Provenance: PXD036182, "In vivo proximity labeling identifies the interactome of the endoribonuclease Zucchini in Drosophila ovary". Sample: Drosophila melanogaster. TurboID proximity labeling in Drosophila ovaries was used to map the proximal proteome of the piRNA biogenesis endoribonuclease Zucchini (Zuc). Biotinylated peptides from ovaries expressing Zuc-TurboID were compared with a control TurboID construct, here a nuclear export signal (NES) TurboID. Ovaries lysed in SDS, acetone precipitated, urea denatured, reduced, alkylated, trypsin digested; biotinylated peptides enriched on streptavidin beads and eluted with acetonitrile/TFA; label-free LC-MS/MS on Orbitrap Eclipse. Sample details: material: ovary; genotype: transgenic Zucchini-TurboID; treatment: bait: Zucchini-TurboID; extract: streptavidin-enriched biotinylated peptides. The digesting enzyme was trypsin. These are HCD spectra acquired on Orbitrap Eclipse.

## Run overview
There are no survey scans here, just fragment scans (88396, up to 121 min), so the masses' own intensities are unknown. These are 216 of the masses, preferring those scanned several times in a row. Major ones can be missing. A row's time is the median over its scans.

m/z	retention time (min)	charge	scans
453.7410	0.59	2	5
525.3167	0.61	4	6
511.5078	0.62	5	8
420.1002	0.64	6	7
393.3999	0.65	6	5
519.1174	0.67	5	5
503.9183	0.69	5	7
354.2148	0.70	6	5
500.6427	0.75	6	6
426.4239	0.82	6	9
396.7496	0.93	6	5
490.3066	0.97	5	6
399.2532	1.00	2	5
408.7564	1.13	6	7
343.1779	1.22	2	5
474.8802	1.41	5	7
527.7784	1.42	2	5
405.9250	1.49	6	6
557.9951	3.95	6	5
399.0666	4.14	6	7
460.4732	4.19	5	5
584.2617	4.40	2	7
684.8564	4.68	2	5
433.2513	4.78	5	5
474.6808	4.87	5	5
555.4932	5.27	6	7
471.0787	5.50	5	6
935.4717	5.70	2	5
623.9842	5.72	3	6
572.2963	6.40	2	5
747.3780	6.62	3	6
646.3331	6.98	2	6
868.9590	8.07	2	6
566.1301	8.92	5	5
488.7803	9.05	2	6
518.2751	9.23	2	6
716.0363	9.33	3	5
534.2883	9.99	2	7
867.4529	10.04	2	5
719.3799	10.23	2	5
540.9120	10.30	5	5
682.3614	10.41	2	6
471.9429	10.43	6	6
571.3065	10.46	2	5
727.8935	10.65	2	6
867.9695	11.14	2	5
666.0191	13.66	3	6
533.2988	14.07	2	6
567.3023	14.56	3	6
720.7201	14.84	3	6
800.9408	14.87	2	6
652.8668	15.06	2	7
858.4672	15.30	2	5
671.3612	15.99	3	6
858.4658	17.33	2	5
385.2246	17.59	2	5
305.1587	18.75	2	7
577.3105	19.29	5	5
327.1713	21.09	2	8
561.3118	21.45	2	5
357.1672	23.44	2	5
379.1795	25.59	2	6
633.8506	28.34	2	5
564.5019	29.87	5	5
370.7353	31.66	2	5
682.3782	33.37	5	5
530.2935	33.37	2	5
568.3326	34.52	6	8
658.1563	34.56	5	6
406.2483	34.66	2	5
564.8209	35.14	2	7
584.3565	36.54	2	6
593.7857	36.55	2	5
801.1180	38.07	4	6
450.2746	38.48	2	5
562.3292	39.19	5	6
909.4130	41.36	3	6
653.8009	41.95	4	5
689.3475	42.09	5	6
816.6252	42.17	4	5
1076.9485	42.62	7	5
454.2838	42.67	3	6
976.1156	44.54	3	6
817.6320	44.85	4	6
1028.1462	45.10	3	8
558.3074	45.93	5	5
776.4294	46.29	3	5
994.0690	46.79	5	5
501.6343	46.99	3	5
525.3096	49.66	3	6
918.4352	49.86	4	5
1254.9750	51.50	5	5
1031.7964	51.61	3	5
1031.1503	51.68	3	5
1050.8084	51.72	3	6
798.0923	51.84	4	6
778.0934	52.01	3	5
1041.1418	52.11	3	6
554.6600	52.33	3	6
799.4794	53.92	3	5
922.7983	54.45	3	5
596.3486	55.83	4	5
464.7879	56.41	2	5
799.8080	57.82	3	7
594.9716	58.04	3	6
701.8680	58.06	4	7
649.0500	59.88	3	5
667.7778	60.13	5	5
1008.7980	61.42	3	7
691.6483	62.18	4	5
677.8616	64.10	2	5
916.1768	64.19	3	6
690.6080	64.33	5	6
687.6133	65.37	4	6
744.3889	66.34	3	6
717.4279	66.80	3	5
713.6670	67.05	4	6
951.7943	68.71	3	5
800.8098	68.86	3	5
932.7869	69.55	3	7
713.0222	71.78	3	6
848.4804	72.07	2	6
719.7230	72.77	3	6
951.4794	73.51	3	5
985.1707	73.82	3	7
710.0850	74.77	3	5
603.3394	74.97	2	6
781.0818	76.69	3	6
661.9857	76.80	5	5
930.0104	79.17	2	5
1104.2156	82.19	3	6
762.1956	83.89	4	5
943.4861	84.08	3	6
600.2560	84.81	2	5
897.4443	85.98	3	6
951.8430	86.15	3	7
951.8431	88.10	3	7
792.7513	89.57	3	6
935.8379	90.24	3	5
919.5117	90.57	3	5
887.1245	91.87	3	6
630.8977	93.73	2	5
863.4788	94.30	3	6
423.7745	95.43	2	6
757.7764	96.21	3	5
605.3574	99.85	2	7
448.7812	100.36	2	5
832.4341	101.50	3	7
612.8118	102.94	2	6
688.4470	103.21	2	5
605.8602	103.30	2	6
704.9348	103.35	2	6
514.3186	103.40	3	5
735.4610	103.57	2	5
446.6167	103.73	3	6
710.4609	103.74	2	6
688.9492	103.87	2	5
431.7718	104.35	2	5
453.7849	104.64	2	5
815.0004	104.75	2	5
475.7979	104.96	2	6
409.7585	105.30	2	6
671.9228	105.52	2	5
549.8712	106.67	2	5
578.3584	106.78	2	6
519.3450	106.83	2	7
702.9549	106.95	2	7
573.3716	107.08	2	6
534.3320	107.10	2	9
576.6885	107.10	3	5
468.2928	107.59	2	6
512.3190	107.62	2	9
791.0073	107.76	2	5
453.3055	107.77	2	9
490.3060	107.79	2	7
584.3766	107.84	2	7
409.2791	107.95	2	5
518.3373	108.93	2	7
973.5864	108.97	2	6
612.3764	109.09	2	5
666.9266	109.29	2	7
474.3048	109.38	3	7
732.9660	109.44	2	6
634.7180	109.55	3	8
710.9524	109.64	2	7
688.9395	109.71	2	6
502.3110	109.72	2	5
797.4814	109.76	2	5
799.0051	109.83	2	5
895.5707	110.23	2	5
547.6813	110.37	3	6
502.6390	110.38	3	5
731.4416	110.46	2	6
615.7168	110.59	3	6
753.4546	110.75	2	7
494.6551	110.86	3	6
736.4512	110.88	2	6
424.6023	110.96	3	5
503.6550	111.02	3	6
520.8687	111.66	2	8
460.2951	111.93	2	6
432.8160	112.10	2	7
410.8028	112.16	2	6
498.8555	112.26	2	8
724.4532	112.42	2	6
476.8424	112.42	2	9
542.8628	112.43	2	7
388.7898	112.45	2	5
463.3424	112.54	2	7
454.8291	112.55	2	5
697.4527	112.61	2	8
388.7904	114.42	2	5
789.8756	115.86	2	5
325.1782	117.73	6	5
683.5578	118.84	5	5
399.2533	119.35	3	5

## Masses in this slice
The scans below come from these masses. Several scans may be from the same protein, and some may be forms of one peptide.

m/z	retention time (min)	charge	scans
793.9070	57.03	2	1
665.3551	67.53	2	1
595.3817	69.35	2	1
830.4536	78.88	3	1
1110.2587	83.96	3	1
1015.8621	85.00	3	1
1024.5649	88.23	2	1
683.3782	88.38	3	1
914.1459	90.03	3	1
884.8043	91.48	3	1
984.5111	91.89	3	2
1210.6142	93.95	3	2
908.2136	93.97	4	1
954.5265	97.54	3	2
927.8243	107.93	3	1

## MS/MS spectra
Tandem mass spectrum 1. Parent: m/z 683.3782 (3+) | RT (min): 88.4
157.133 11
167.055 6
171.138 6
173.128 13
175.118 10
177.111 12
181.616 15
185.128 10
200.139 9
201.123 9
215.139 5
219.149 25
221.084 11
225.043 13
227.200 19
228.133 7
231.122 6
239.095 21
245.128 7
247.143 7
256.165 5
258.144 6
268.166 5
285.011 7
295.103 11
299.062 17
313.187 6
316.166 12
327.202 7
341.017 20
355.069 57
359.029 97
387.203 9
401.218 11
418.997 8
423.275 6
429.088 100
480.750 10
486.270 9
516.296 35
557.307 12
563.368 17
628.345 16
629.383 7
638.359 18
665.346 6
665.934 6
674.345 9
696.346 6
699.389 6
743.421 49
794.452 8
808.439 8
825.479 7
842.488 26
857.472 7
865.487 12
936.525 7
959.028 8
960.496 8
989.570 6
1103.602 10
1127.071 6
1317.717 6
Interpreted peaks:
y_1: 175.118
a_2: 219.149
b_2: 247.143
y_4: 516.296
y_5: 629.383
y_6: 743.421
y_7: 842.488
y_9: 1103.602
First choice: FVPFAAVAAANFVNIPLMR
Confidence in the match: 90%

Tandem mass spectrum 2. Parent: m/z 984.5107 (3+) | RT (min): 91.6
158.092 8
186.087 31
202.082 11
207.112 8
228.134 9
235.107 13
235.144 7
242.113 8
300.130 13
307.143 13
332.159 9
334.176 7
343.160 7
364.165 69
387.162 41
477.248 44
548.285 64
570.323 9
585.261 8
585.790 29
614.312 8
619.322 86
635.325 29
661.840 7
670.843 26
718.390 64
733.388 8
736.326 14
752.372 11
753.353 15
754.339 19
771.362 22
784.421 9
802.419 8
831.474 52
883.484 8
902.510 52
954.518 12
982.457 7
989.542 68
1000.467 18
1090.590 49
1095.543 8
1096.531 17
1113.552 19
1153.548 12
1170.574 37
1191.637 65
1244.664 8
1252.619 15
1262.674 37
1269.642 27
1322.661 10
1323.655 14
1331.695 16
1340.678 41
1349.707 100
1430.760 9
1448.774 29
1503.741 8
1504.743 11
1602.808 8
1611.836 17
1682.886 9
Interpreted peaks:
a_2: 158.092
b_2: 186.087
internal NS: 202.082
internal AY-CO: 207.112
internal GVA: 228.134
internal AY: 235.107
b_3: 300.130
y_2: 307.143
internal VAY: 334.176
y_3: 364.165
b_4: 387.162
y_4: 477.248
y_5: 548.285
b_6: 585.261
internal PTSVTQ: 614.312
y_6: 619.322
y_7: 718.390
b_8-H2O: 753.353
b_8-NH3: 754.339
b_8: 771.362
y_8: 831.474
y_9: 902.510
b_10-H2O: 982.457
y_10: 989.542
b_10: 1000.467
y_11: 1090.590
b_11-H2O: 1095.543
b_11-NH3: 1096.531
b_11: 1113.552
b_12-NH3: 1153.548
b_12: 1170.574
y_12: 1191.637
y_13-H2O: 1244.664
b_13-NH3: 1252.619
y_13: 1262.674
b_13: 1269.642
b_14-H2O: 1322.661
b_14-NH3: 1323.655
y_14-H2O: 1331.695
b_14: 1340.678
y_14: 1349.707
y_15-H2O: 1430.760
y_15: 1448.774
b_15: 1503.741
b_15 13C: 1504.743
b_16: 1602.808
y_16: 1611.836
y_17: 1682.886
First choice: NANSPTSVTQLGVAYVSATTSALVAAIGC(+57.02)K
Confidence in the match: 99%

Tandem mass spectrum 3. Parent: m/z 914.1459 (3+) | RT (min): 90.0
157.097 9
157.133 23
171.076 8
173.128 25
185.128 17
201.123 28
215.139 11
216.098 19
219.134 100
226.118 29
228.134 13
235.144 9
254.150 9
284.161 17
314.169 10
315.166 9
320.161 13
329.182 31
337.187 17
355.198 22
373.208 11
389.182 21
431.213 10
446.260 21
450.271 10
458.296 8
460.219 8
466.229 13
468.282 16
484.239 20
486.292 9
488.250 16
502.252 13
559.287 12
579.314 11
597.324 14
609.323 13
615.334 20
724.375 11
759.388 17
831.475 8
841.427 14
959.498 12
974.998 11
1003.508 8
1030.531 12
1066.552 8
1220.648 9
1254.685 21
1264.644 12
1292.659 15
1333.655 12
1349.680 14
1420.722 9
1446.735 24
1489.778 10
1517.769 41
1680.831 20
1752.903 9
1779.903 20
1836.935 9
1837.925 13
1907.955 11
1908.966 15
Interpreted peaks:
a_2: 157.133
b_2: 185.128
y_2-H2O: 201.123
internal GAS: 216.098
y_2: 219.134
internal VGA: 228.134
b_3-H2O: 254.150
internal VGAS: 315.166
internal YVG: 320.161
y_4-H2O: 329.182
b_4-H2O: 355.198
b_4: 373.208
internal PQY: 389.182
internal STLE: 431.213
y_5: 446.260
a_5: 458.296
b_5-H2O: 468.282
b_5: 486.292
internal PQYV: 488.250
internal PQYVA: 559.287
b_6-H2O: 597.324
y_6: 609.323
b_6: 615.334
b_9: 1003.508
b_20^2: 1066.552
First choice: ALSTLEPQYVAAFEAERALAYVGASI
Confidence in the match: 90%

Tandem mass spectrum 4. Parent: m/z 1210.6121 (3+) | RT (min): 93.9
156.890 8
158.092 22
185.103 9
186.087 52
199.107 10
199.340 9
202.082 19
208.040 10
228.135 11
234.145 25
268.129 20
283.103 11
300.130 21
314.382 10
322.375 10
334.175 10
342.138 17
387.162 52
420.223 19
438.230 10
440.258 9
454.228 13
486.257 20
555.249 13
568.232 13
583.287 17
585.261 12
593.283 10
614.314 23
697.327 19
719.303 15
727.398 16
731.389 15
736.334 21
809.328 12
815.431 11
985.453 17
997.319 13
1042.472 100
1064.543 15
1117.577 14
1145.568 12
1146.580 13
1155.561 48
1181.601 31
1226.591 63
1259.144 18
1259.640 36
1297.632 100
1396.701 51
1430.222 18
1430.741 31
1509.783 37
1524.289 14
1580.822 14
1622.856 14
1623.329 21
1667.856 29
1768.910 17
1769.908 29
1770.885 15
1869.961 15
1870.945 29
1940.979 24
Against scan 2, this peptide measures about 678.30 Da heavier. The peaks in common include that scan's b_2, b_3, b_4 and b_6. Shifted by that mass: scan 2's y_2 to 985.453 (y_7 here), y_3 to 1042.472 (y_8 here), y_4 to 1155.561 (y_9 here), y_5 to 1226.591 (y_10 here), y_6 to 1297.632 (y_11 here).
Interpreted peaks:
a_2: 158.092
b_2: 186.087
internal PT: 199.107
internal NS: 202.082
internal GVA: 228.135
y_2: 234.145
b_3-NH3: 283.103
b_3: 300.130
internal VAY: 334.175
b_4: 387.162
y_3: 420.223
internal PTSVT: 486.257
b_6-NH3: 568.232
y_4: 583.287
b_6: 585.261
internal PTSVTQ: 614.314
y_5: 697.327
y_7: 985.453
y_8: 1042.472
y_21^2: 1145.568
y_9: 1155.561
y_10: 1226.591
y_24^2: 1259.144
y_24^2 13C: 1259.640
y_11: 1297.632
y_12: 1396.701
y_27^2: 1430.222
y_13: 1509.783
b_31^2: 1524.289
y_14: 1580.822
y_15: 1667.856
y_16: 1768.910
y_16 13C: 1769.908
y_17: 1869.961
y_18: 1940.979
First choice: NANSPTSVTQLGVAYVSATTSALVAAIGC(+57.02)KNYWSK
Confidence in the match: 99%

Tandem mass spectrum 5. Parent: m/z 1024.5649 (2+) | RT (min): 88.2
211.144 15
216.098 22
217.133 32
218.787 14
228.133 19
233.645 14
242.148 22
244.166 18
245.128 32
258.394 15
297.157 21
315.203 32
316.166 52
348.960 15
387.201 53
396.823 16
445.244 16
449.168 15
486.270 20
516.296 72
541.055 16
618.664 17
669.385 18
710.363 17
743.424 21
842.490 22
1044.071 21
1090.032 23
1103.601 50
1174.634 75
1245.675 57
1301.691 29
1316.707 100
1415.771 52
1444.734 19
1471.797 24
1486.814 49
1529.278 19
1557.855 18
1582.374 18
Same neutral mass as scan 1, at another charge and at about the same time. Recurring here: scan 1's y_4, y_6, y_7 and y_9.
Interpreted peaks:
internal IP: 211.144
internal PF-CO: 217.133
internal NI: 228.133
internal AAV: 242.148
internal PF: 245.128
internal PFA: 316.166
internal PFAA: 387.201
internal PFAAV: 486.270
y_4: 516.296
y_6: 743.424
y_7: 842.490
y_9: 1103.601
y_10: 1174.634
y_11: 1245.675
y_12: 1316.707
y_13: 1415.771
y_14: 1486.814
y_15: 1557.855
First choice: FVPFAAVAAANFVNIPLMR
Confidence in the match: 99%

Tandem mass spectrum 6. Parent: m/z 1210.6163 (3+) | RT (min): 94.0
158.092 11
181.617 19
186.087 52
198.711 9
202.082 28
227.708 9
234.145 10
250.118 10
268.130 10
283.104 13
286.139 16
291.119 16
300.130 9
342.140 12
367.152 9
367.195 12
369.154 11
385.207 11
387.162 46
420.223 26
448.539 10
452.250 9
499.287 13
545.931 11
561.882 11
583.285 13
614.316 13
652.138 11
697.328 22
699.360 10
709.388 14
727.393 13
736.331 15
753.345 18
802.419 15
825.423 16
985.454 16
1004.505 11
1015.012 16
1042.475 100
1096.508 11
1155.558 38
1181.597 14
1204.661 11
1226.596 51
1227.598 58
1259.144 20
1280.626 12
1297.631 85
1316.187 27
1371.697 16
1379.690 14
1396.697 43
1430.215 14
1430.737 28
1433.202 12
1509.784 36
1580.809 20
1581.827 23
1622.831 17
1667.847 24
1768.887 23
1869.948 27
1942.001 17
The same precursor as scan 4 and at about the same time. The peaks in common include that scan's y_11, y_12, y_13, y_14, y_15, y_16, y_17 and y_24^2.
Interpreted peaks:
a_2: 158.092
b_2: 186.087
internal NS: 202.082
y_2: 234.145
internal SPT-H2O: 268.130
b_3-NH3: 283.104
internal SPT: 286.139
b_3: 300.130
b_4-H2O: 369.154
internal PTSV: 385.207
b_4: 387.162
y_3: 420.223
y_4: 583.285
internal PTSVTQ: 614.316
y_5: 697.328
b_8-H2O: 753.345
y_6: 825.423
y_7: 985.454
y_8: 1042.475
y_9: 1155.558
y_10: 1226.596
y_10 13C: 1227.598
y_24^2: 1259.144
y_11: 1297.631
y_12: 1396.697
y_13: 1509.784
y_14: 1580.809
y_15: 1667.847
y_16: 1768.887
y_17: 1869.948
First choice: NANSPTSVTQLGVAYVSATTSALVAAIGC(+57.02)KNYWSK
Confidence in the match: 99%

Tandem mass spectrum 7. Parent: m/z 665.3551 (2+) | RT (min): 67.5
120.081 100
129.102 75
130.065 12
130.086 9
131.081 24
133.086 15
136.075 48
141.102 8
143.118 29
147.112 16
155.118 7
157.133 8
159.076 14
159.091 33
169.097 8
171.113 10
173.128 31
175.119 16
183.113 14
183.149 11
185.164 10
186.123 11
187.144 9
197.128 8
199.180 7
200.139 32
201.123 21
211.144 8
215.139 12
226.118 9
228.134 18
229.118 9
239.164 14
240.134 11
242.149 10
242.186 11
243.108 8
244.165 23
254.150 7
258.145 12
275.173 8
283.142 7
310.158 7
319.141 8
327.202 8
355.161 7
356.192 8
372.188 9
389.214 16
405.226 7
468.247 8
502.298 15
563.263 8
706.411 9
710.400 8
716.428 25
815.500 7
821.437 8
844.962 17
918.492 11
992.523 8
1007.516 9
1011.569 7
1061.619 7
Interpreted peaks: none
First choice: no confident match

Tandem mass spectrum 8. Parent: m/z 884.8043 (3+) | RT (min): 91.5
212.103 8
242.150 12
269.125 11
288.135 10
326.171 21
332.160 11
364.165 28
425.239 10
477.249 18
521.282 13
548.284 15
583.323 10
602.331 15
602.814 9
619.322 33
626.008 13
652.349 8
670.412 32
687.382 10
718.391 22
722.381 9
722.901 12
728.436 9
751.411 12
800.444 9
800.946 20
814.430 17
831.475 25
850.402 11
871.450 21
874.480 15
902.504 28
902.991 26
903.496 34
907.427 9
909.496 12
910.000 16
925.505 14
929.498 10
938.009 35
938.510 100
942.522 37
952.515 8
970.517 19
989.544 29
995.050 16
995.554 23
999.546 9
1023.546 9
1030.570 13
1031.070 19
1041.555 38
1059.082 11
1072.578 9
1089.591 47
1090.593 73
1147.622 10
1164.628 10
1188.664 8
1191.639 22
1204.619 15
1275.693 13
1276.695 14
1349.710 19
Relative to scan 2, this peptide measures about 299.12 Da lighter. The peaks in common include that scan's y_6, y_7, y_8, y_9, y_10, y_11, y_12 and y_14. Moved by the same mass: that scan's b_11 to 814.430 (b_8 here), b_12 to 871.450 (b_9 here), b_13 to 970.517 (b_10 here), b_14 to 1041.555 (b_11 here), b_15 to 1204.619 (b_12 here).
Interpreted peaks:
internal VAA: 242.150
y_3: 364.165
y_4: 477.249
y_5: 548.284
y_6: 619.322
y_7: 718.391
b_8: 814.430
y_8: 831.475
b_9: 871.450
y_9: 902.504
a_10: 942.522
b_10-H2O: 952.515
b_10: 970.517
y_10: 989.544
b_11-H2O: 1023.546
b_11: 1041.555
y_11-H2O: 1072.578
y_11: 1090.593
y_12: 1191.639
b_12: 1204.619
y_14: 1349.710
First choice: SPTSVTQLGVAYVSATTSALVAAIGC(+57.02)K
Confidence in the match: 98%

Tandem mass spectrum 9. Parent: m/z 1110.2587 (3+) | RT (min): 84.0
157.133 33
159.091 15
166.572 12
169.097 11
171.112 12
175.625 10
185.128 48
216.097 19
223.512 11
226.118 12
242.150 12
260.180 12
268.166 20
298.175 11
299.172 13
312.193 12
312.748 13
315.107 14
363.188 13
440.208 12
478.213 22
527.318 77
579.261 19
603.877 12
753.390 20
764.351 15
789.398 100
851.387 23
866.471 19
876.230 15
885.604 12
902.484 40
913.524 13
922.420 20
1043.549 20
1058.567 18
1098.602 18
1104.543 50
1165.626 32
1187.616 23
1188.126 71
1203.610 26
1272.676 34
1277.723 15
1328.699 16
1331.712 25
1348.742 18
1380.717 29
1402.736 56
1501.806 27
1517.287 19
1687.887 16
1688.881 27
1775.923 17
Interpreted peaks:
a_2: 157.133
immonium W: 159.091
internal LG: 171.112
b_2: 185.128
internal TN: 216.097
internal GIA: 242.150
internal QGI: 299.172
internal PLT: 312.193
y_3: 363.188
y_4: 478.213
y_5: 579.261
y_7: 789.398
y_8: 902.484
y_10: 1104.543
y_22^2: 1187.616
y_11: 1203.610
y_24^2: 1272.676
y_12: 1331.712
y_13: 1402.736
y_14: 1501.806
y_15: 1687.887
y_15 13C: 1688.881
First choice: AILGTNSQGIATSVLSQWVAKVSDLPLTDSEK
Confidence in the match: 90%

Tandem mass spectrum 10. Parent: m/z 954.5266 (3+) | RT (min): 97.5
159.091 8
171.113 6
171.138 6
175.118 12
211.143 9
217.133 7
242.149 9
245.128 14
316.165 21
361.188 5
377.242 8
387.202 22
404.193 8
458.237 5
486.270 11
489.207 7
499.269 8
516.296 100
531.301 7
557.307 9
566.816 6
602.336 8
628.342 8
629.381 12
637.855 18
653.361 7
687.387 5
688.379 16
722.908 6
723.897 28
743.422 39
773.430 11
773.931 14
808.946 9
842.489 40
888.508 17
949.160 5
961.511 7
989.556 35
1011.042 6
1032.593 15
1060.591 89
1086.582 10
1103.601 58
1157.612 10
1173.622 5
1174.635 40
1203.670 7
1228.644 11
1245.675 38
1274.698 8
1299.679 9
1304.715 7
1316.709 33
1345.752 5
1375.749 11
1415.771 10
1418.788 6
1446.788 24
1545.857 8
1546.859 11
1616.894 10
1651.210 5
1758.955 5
Against scan 5, this peptide measures about 813.44 Da heavier. Shared peaks include that scan's y_4, y_6, y_7, y_9, y_10, y_11, y_12 and y_13.
Interpreted peaks:
internal AV: 171.113
y_1: 175.118
internal PL: 211.143
internal PF-CO: 217.133
a_3: 242.149
internal PF: 245.128
internal PFA: 316.165
internal NFV: 361.188
internal PFAA: 387.202
internal AANF: 404.193
internal PLFQ: 486.270
y_4-NH3: 499.269
y_4: 516.296
internal QRFV: 531.301
internal PFAAVA: 557.307
y_5: 629.381
b_12^2: 688.379
b_13^2: 723.897
y_6: 743.422
b_14^2: 773.430
b_14^2 13C: 773.931
b_15^2: 808.946
y_7: 842.489
y_8: 989.556
a_9: 1032.593
b_9: 1060.591
y_9-NH3: 1086.582
y_9: 1103.601
y_10-NH3: 1157.612
y_10: 1174.635
y_11-NH3: 1228.644
y_11: 1245.675
y_12-NH3: 1299.679
b_11: 1304.715
y_12: 1316.709
b_12: 1375.749
y_13: 1415.771
a_13: 1418.788
b_13: 1446.788
b_14: 1545.857
b_14 13C: 1546.859
b_15: 1616.894
b_17: 1758.955
First choice: ATPLFQRFVPFAAVAAANFVNIPLMR
Confidence in the match: 99%

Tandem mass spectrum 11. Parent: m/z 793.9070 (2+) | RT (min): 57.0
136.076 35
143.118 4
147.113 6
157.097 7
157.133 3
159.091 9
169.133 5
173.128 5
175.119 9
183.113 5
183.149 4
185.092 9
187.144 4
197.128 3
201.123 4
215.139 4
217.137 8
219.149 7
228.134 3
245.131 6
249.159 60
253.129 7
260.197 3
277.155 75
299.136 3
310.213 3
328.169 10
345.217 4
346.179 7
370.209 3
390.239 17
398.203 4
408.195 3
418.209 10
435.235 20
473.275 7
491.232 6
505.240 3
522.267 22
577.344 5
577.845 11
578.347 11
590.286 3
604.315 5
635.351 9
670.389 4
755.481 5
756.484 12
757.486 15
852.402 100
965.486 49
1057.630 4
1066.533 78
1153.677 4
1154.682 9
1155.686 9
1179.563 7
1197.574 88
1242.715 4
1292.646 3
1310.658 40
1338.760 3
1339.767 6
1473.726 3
Interpreted peaks:
immonium Y: 136.076
internal SP-CO: 157.097
internal LS-CO: 173.128
y_1: 175.119
internal LS-H2O: 183.113
internal SP: 185.092
internal TL-CO: 187.144
internal TL-H2O: 197.128
internal LS: 201.123
internal TL: 215.139
internal IM-CO: 217.137
internal IM: 245.131
a_2: 249.159
b_2: 277.155
internal IMT-H2O: 328.169
internal IMT: 346.179
b_3: 390.239
internal YIM: 408.195
y_3-NH3: 418.209
y_3: 435.235
y_4-NH3: 505.240
y_4: 522.267
y_10-H2O^2: 590.286
b_5-H2O: 604.315
y_5: 635.351
y_7: 852.402
y_8: 965.486
y_9: 1066.533
y_10-H2O: 1179.563
y_10: 1197.574
y_11-H2O: 1292.646
y_11: 1310.658
y_12: 1473.726
First choice: LYIMTLGC(+57.02)LSPYR
Confidence in the match: 99%

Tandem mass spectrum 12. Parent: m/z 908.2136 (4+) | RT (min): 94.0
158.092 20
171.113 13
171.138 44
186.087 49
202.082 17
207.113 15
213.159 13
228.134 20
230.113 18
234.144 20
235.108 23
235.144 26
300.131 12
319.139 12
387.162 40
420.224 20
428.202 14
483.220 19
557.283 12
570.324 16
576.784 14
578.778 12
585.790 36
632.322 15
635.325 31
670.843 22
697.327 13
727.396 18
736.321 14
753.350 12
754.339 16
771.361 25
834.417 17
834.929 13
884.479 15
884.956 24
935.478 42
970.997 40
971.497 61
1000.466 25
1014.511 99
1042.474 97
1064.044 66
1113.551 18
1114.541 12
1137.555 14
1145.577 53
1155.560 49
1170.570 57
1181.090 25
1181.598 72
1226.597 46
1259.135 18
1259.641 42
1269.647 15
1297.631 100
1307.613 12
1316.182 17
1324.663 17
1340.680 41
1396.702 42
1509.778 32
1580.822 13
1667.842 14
The same neutral mass as scan 6, at another charge and at about the same time. The peaks in common include scan 6's y_9, y_10, y_11, y_12, y_13, y_14, y_15 and y_24^2.
Interpreted peaks:
a_2: 158.092
internal LG: 171.113
b_2: 186.087
internal NS: 202.082
internal AY-CO: 207.113
internal LV: 213.159
internal GVA: 228.134
internal TQ: 230.113
y_2: 234.144
internal AY: 235.108
b_3: 300.131
b_4: 387.162
y_3: 420.224
y_5: 697.327
b_8-H2O: 753.350
b_8-NH3: 754.339
b_8: 771.361
y_16^2: 884.956
y_17^2: 935.478
y_18^2: 970.997
y_18^2 13C: 971.497
b_10: 1000.466
y_19^2: 1014.511
y_8: 1042.474
y_20^2: 1064.044
b_11: 1113.551
y_9-H2O: 1137.555
y_21^2: 1145.577
y_9: 1155.560
b_12: 1170.570
y_22^2: 1181.090
y_10: 1226.597
y_24^2: 1259.135
y_24^2 13C: 1259.641
b_13: 1269.647
y_11: 1297.631
b_14: 1340.680
y_12: 1396.702
y_13: 1509.778
y_14: 1580.822
y_15: 1667.842
First choice: NANSPTSVTQLGVAYVSATTSALVAAIGC(+57.02)KNYWSK
Confidence in the match: 99%

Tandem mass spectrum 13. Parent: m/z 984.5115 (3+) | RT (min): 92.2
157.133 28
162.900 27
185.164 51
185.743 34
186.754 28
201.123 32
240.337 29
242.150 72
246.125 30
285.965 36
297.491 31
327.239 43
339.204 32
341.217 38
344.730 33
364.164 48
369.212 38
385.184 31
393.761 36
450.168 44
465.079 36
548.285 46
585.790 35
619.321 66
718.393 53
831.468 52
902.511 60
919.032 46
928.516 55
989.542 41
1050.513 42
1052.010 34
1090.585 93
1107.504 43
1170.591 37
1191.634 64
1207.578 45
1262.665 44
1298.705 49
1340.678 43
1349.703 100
Same precursor as scan 2. The peaks in common include scan 2's y_7, y_8, y_9, y_10, y_11, y_12, y_13 and y_14.
Interpreted peaks:
internal VT: 201.123
internal QL: 242.150
internal LGVA: 341.217
y_3: 364.164
y_5: 548.285
y_6: 619.321
y_7: 718.393
y_8: 831.468
y_9: 902.511
y_10: 989.542
y_11: 1090.585
y_12: 1191.634
y_13: 1262.665
b_14: 1340.678
y_14: 1349.703
First choice: NANSPTSVTQLGVAYVSATTSALVAAIGC(+57.02)K
Confidence in the match: 90%

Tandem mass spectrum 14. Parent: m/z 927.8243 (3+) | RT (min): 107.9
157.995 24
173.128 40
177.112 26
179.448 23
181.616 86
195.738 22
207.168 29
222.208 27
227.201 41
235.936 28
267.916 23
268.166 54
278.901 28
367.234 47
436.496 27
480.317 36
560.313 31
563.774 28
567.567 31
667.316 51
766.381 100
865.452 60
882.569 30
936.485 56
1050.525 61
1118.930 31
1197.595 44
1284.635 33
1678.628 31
Interpreted peaks:
a_2: 173.128
internal VPA: 268.166
internal VPAV: 367.234
internal PAVVL: 480.317
y_5: 667.316
y_6: 766.381
y_7: 865.452
y_8: 936.485
y_9: 1050.525
y_10: 1197.595
y_11: 1284.635
First choice: TVPAVVLWQFINQSFNAVVNYTNR with an M+1 precursor
Confidence in the match: 90%

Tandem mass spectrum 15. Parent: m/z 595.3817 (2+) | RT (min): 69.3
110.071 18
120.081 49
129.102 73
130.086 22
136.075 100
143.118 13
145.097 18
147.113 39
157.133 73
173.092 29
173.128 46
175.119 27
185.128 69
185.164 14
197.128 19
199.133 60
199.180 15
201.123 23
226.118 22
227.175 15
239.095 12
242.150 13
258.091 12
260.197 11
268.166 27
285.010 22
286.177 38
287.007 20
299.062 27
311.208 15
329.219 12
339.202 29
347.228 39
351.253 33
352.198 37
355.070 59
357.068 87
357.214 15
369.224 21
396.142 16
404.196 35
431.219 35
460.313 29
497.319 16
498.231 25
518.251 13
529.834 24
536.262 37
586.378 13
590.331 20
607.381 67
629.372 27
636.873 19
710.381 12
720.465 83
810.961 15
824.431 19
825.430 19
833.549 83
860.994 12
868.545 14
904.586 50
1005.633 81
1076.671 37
Interpreted peaks:
immonium F: 120.081
y_1-H2O: 129.102
y_1-NH3: 130.086
internal AT-CO: 145.097
y_1: 147.113
a_2: 157.133
internal AT: 173.092
internal IS-CO: 173.128
b_2: 185.128
internal LL-CO: 199.180
internal IS: 201.123
internal LL: 227.175
y_2: 260.197
b_3-H2O: 268.166
b_3: 286.177
y_3-H2O: 329.219
b_4-H2O: 339.202
y_3: 347.228
b_4: 357.214
y_4: 460.313
y_10-H2O^2: 529.834
prec-H2O^2: 586.378
y_5: 607.381
y_6: 720.465
y_7: 833.549
y_8: 904.586
y_9: 1005.633
y_10: 1076.671
First choice: LATALLFISLK
Confidence in the match: 99%

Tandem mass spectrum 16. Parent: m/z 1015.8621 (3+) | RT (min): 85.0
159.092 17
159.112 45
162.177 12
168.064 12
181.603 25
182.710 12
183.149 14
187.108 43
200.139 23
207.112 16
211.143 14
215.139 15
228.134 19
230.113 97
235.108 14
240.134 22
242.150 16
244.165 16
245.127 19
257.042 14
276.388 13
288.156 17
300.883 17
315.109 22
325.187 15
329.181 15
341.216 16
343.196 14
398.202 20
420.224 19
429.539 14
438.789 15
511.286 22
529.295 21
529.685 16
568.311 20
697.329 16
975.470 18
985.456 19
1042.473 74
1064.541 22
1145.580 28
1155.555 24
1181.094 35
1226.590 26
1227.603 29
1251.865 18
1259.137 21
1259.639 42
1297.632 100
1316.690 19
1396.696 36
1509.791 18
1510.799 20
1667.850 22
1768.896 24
Compared with scan 4, this peptide measures about 584.25 Da lighter. Recurring here: scan 4's y_10, y_11, y_12, y_13, y_15, y_16, y_21^2 and y_24^2.
Interpreted peaks:
immonium W: 159.092
a_2: 159.112
b_2: 187.108
internal AY-CO: 207.112
internal GVA: 228.134
internal TQ: 230.113
internal AY: 235.108
internal QL: 242.150
b_3: 288.156
internal TQL-H2O: 325.187
internal VTQ: 329.181
internal LGVA: 341.216
internal TQL: 343.196
b_4-H2O: 398.202
y_3: 420.224
b_5-H2O: 511.286
b_5: 529.295
b_6-H2O: 568.311
y_5: 697.329
y_7: 985.456
y_8: 1042.473
y_21^2: 1145.580
y_9: 1155.555
y_22^2: 1181.094
y_10: 1226.590
y_10 13C: 1227.603
y_24^2: 1259.137
y_24^2 13C: 1259.639
y_11: 1297.632
y_12: 1396.696
y_13: 1509.791
y_13 13C: 1510.799
y_15: 1667.850
y_16: 1768.896
First choice: SVTQLGVAYVSATTSALVAAIGC(+57.02)KNYWSK
Confidence in the match: 99%

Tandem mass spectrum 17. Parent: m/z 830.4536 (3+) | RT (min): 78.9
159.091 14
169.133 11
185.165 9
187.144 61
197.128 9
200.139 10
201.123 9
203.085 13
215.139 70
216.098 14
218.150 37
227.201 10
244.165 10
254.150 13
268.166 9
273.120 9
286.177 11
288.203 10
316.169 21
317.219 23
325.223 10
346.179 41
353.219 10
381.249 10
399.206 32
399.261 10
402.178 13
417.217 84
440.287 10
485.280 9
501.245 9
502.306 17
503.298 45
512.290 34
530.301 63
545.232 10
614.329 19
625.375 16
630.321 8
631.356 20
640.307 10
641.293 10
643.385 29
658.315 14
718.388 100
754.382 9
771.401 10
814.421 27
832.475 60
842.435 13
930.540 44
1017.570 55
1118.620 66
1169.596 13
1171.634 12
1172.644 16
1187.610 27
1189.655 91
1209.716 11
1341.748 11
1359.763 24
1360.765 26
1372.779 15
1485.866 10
Interpreted peaks:
immonium W: 159.091
a_2: 187.144
b_2-H2O: 197.128
y_2-H2O: 200.139
y_2-NH3: 201.123
internal MA: 203.085
b_2: 215.139
internal TN: 216.098
y_2: 218.150
internal IAT-H2O: 268.166
internal GTN: 273.120
internal IAT: 286.177
internal LMA: 316.169
y_3: 317.219
b_3: 346.179
b_4-H2O: 399.206
internal SQW: 402.178
b_4: 417.217
internal SQWV: 501.245
a_5: 502.306
y_4: 503.298
b_5-H2O: 512.290
b_5: 530.301
y_5-NH3: 614.329
b_6-H2O: 625.375
y_5: 631.356
b_6: 643.385
y_6: 718.388
y_8: 930.540
y_9: 1017.570
y_10: 1118.620
b_12-H2O: 1169.596
b_12: 1187.610
y_11: 1189.655
y_13-H2O: 1341.748
y_13: 1359.763
y_13 13C: 1360.765
First choice: TLMAILGTNSQGIATSVLSQWVAK
Confidence in the match: 99%

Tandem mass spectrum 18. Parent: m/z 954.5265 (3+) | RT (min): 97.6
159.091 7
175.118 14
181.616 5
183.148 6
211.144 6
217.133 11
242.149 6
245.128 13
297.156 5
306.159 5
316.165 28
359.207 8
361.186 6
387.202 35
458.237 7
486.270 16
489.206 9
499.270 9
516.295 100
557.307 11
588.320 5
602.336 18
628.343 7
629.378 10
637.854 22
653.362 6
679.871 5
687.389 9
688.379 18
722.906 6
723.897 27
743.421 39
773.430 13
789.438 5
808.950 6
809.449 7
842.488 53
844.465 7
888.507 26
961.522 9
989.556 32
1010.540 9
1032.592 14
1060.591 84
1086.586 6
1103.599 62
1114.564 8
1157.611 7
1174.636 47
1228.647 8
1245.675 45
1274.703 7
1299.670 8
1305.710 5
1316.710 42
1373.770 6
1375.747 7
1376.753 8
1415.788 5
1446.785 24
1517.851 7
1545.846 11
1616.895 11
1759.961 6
Same precursor as scan 10 and at about the same time. Shared peaks include that scan's y_6, y_7, y_8, y_9, y_10, y_11, y_12 and y_13.
Interpreted peaks:
y_1: 175.118
internal PL-CO: 183.148
internal PL: 211.144
internal PF-CO: 217.133
a_3: 242.149
internal PF: 245.128
y_2: 306.159
internal PFA: 316.165
internal NFV: 361.186
internal PFAA: 387.202
internal PLFQ: 486.270
y_4-NH3: 499.270
y_4: 516.295
internal PFAAVA: 557.307
y_5: 629.378
b_12-NH3^2: 679.871
b_12^2: 688.379
b_13^2: 723.897
y_6: 743.421
b_14^2: 773.430
internal PLFQRF: 789.438
b_15^2: 808.950
b_15^2 13C: 809.449
y_7: 842.488
b_16^2: 844.465
b_8: 961.522
y_8: 989.556
b_19^2: 1010.540
a_9: 1032.592
b_9: 1060.591
y_9: 1103.599
y_10-NH3: 1157.611
y_10: 1174.636
y_11-NH3: 1228.647
y_11: 1245.675
y_12: 1316.710
b_12: 1375.747
b_12 13C: 1376.753
y_13: 1415.788
b_13: 1446.785
a_14: 1517.851
b_14: 1545.846
b_15: 1616.895
First choice: ATPLFQRFVPFAAVAAANFVNIPLMR
Confidence in the match: 99%

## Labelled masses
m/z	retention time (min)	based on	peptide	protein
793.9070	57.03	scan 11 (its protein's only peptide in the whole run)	LYIMTLGC(+57.02)LSPYR	san (rests on one peptide)
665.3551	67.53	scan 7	unlabelled	-
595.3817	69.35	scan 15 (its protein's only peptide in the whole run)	LATALLFISLK	Grip128 (rests on one peptide)
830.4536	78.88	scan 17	TLMAILGTNSQGIATSVLSQWVAK	Smyd5
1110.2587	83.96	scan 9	AILGTNSQGIATSVLSQWVAKVSDLPLTDSEK	Smyd5
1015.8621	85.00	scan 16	SVTQLGVAYVSATTSALVAAIGC(+57.02)KNYWSK	Sfxn2
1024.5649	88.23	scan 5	FVPFAAVAAANFVNIPLMR	Sfxn2
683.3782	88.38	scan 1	FVPFAAVAAANFVNIPLMR	Sfxn2
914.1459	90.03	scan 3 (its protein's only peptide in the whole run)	ALSTLEPQYVAAFEAERALAYVGASI	RE67794p (Q9W397) (rests on one peptide)
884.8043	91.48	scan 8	SPTSVTQLGVAYVSATTSALVAAIGC(+57.02)K	Sfxn2
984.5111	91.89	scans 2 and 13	NANSPTSVTQLGVAYVSATTSALVAAIGC(+57.02)K	Sfxn2
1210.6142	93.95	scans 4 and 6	NANSPTSVTQLGVAYVSATTSALVAAIGC(+57.02)KNYWSK	Sfxn2
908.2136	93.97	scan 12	NANSPTSVTQLGVAYVSATTSALVAAIGC(+57.02)KNYWSK	Sfxn2
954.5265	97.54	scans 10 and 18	ATPLFQRFVPFAAVAAANFVNIPLMR	Sfxn2
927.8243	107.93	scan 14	TVPAVVLWQFINQSFNAVVNYTNR with an M+1 precursor	Sfxn2

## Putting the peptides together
- Scans 1, 2, 4, 5, 6, 8, 10, 12, 13, 14, 16 and 18: 7 peptides of Sideroflexin-2 (Sfxn2, Q9VVW3). These scans cover residues 112-170 and 172-197 of its 327 residues.
- Scans 9 and 17: 2 peptides of Protein-lysine N-trimethyltransferase SMYD5 (Smyd5, Q9VDD0). These scans cover residues 226-260 of its 393 residues.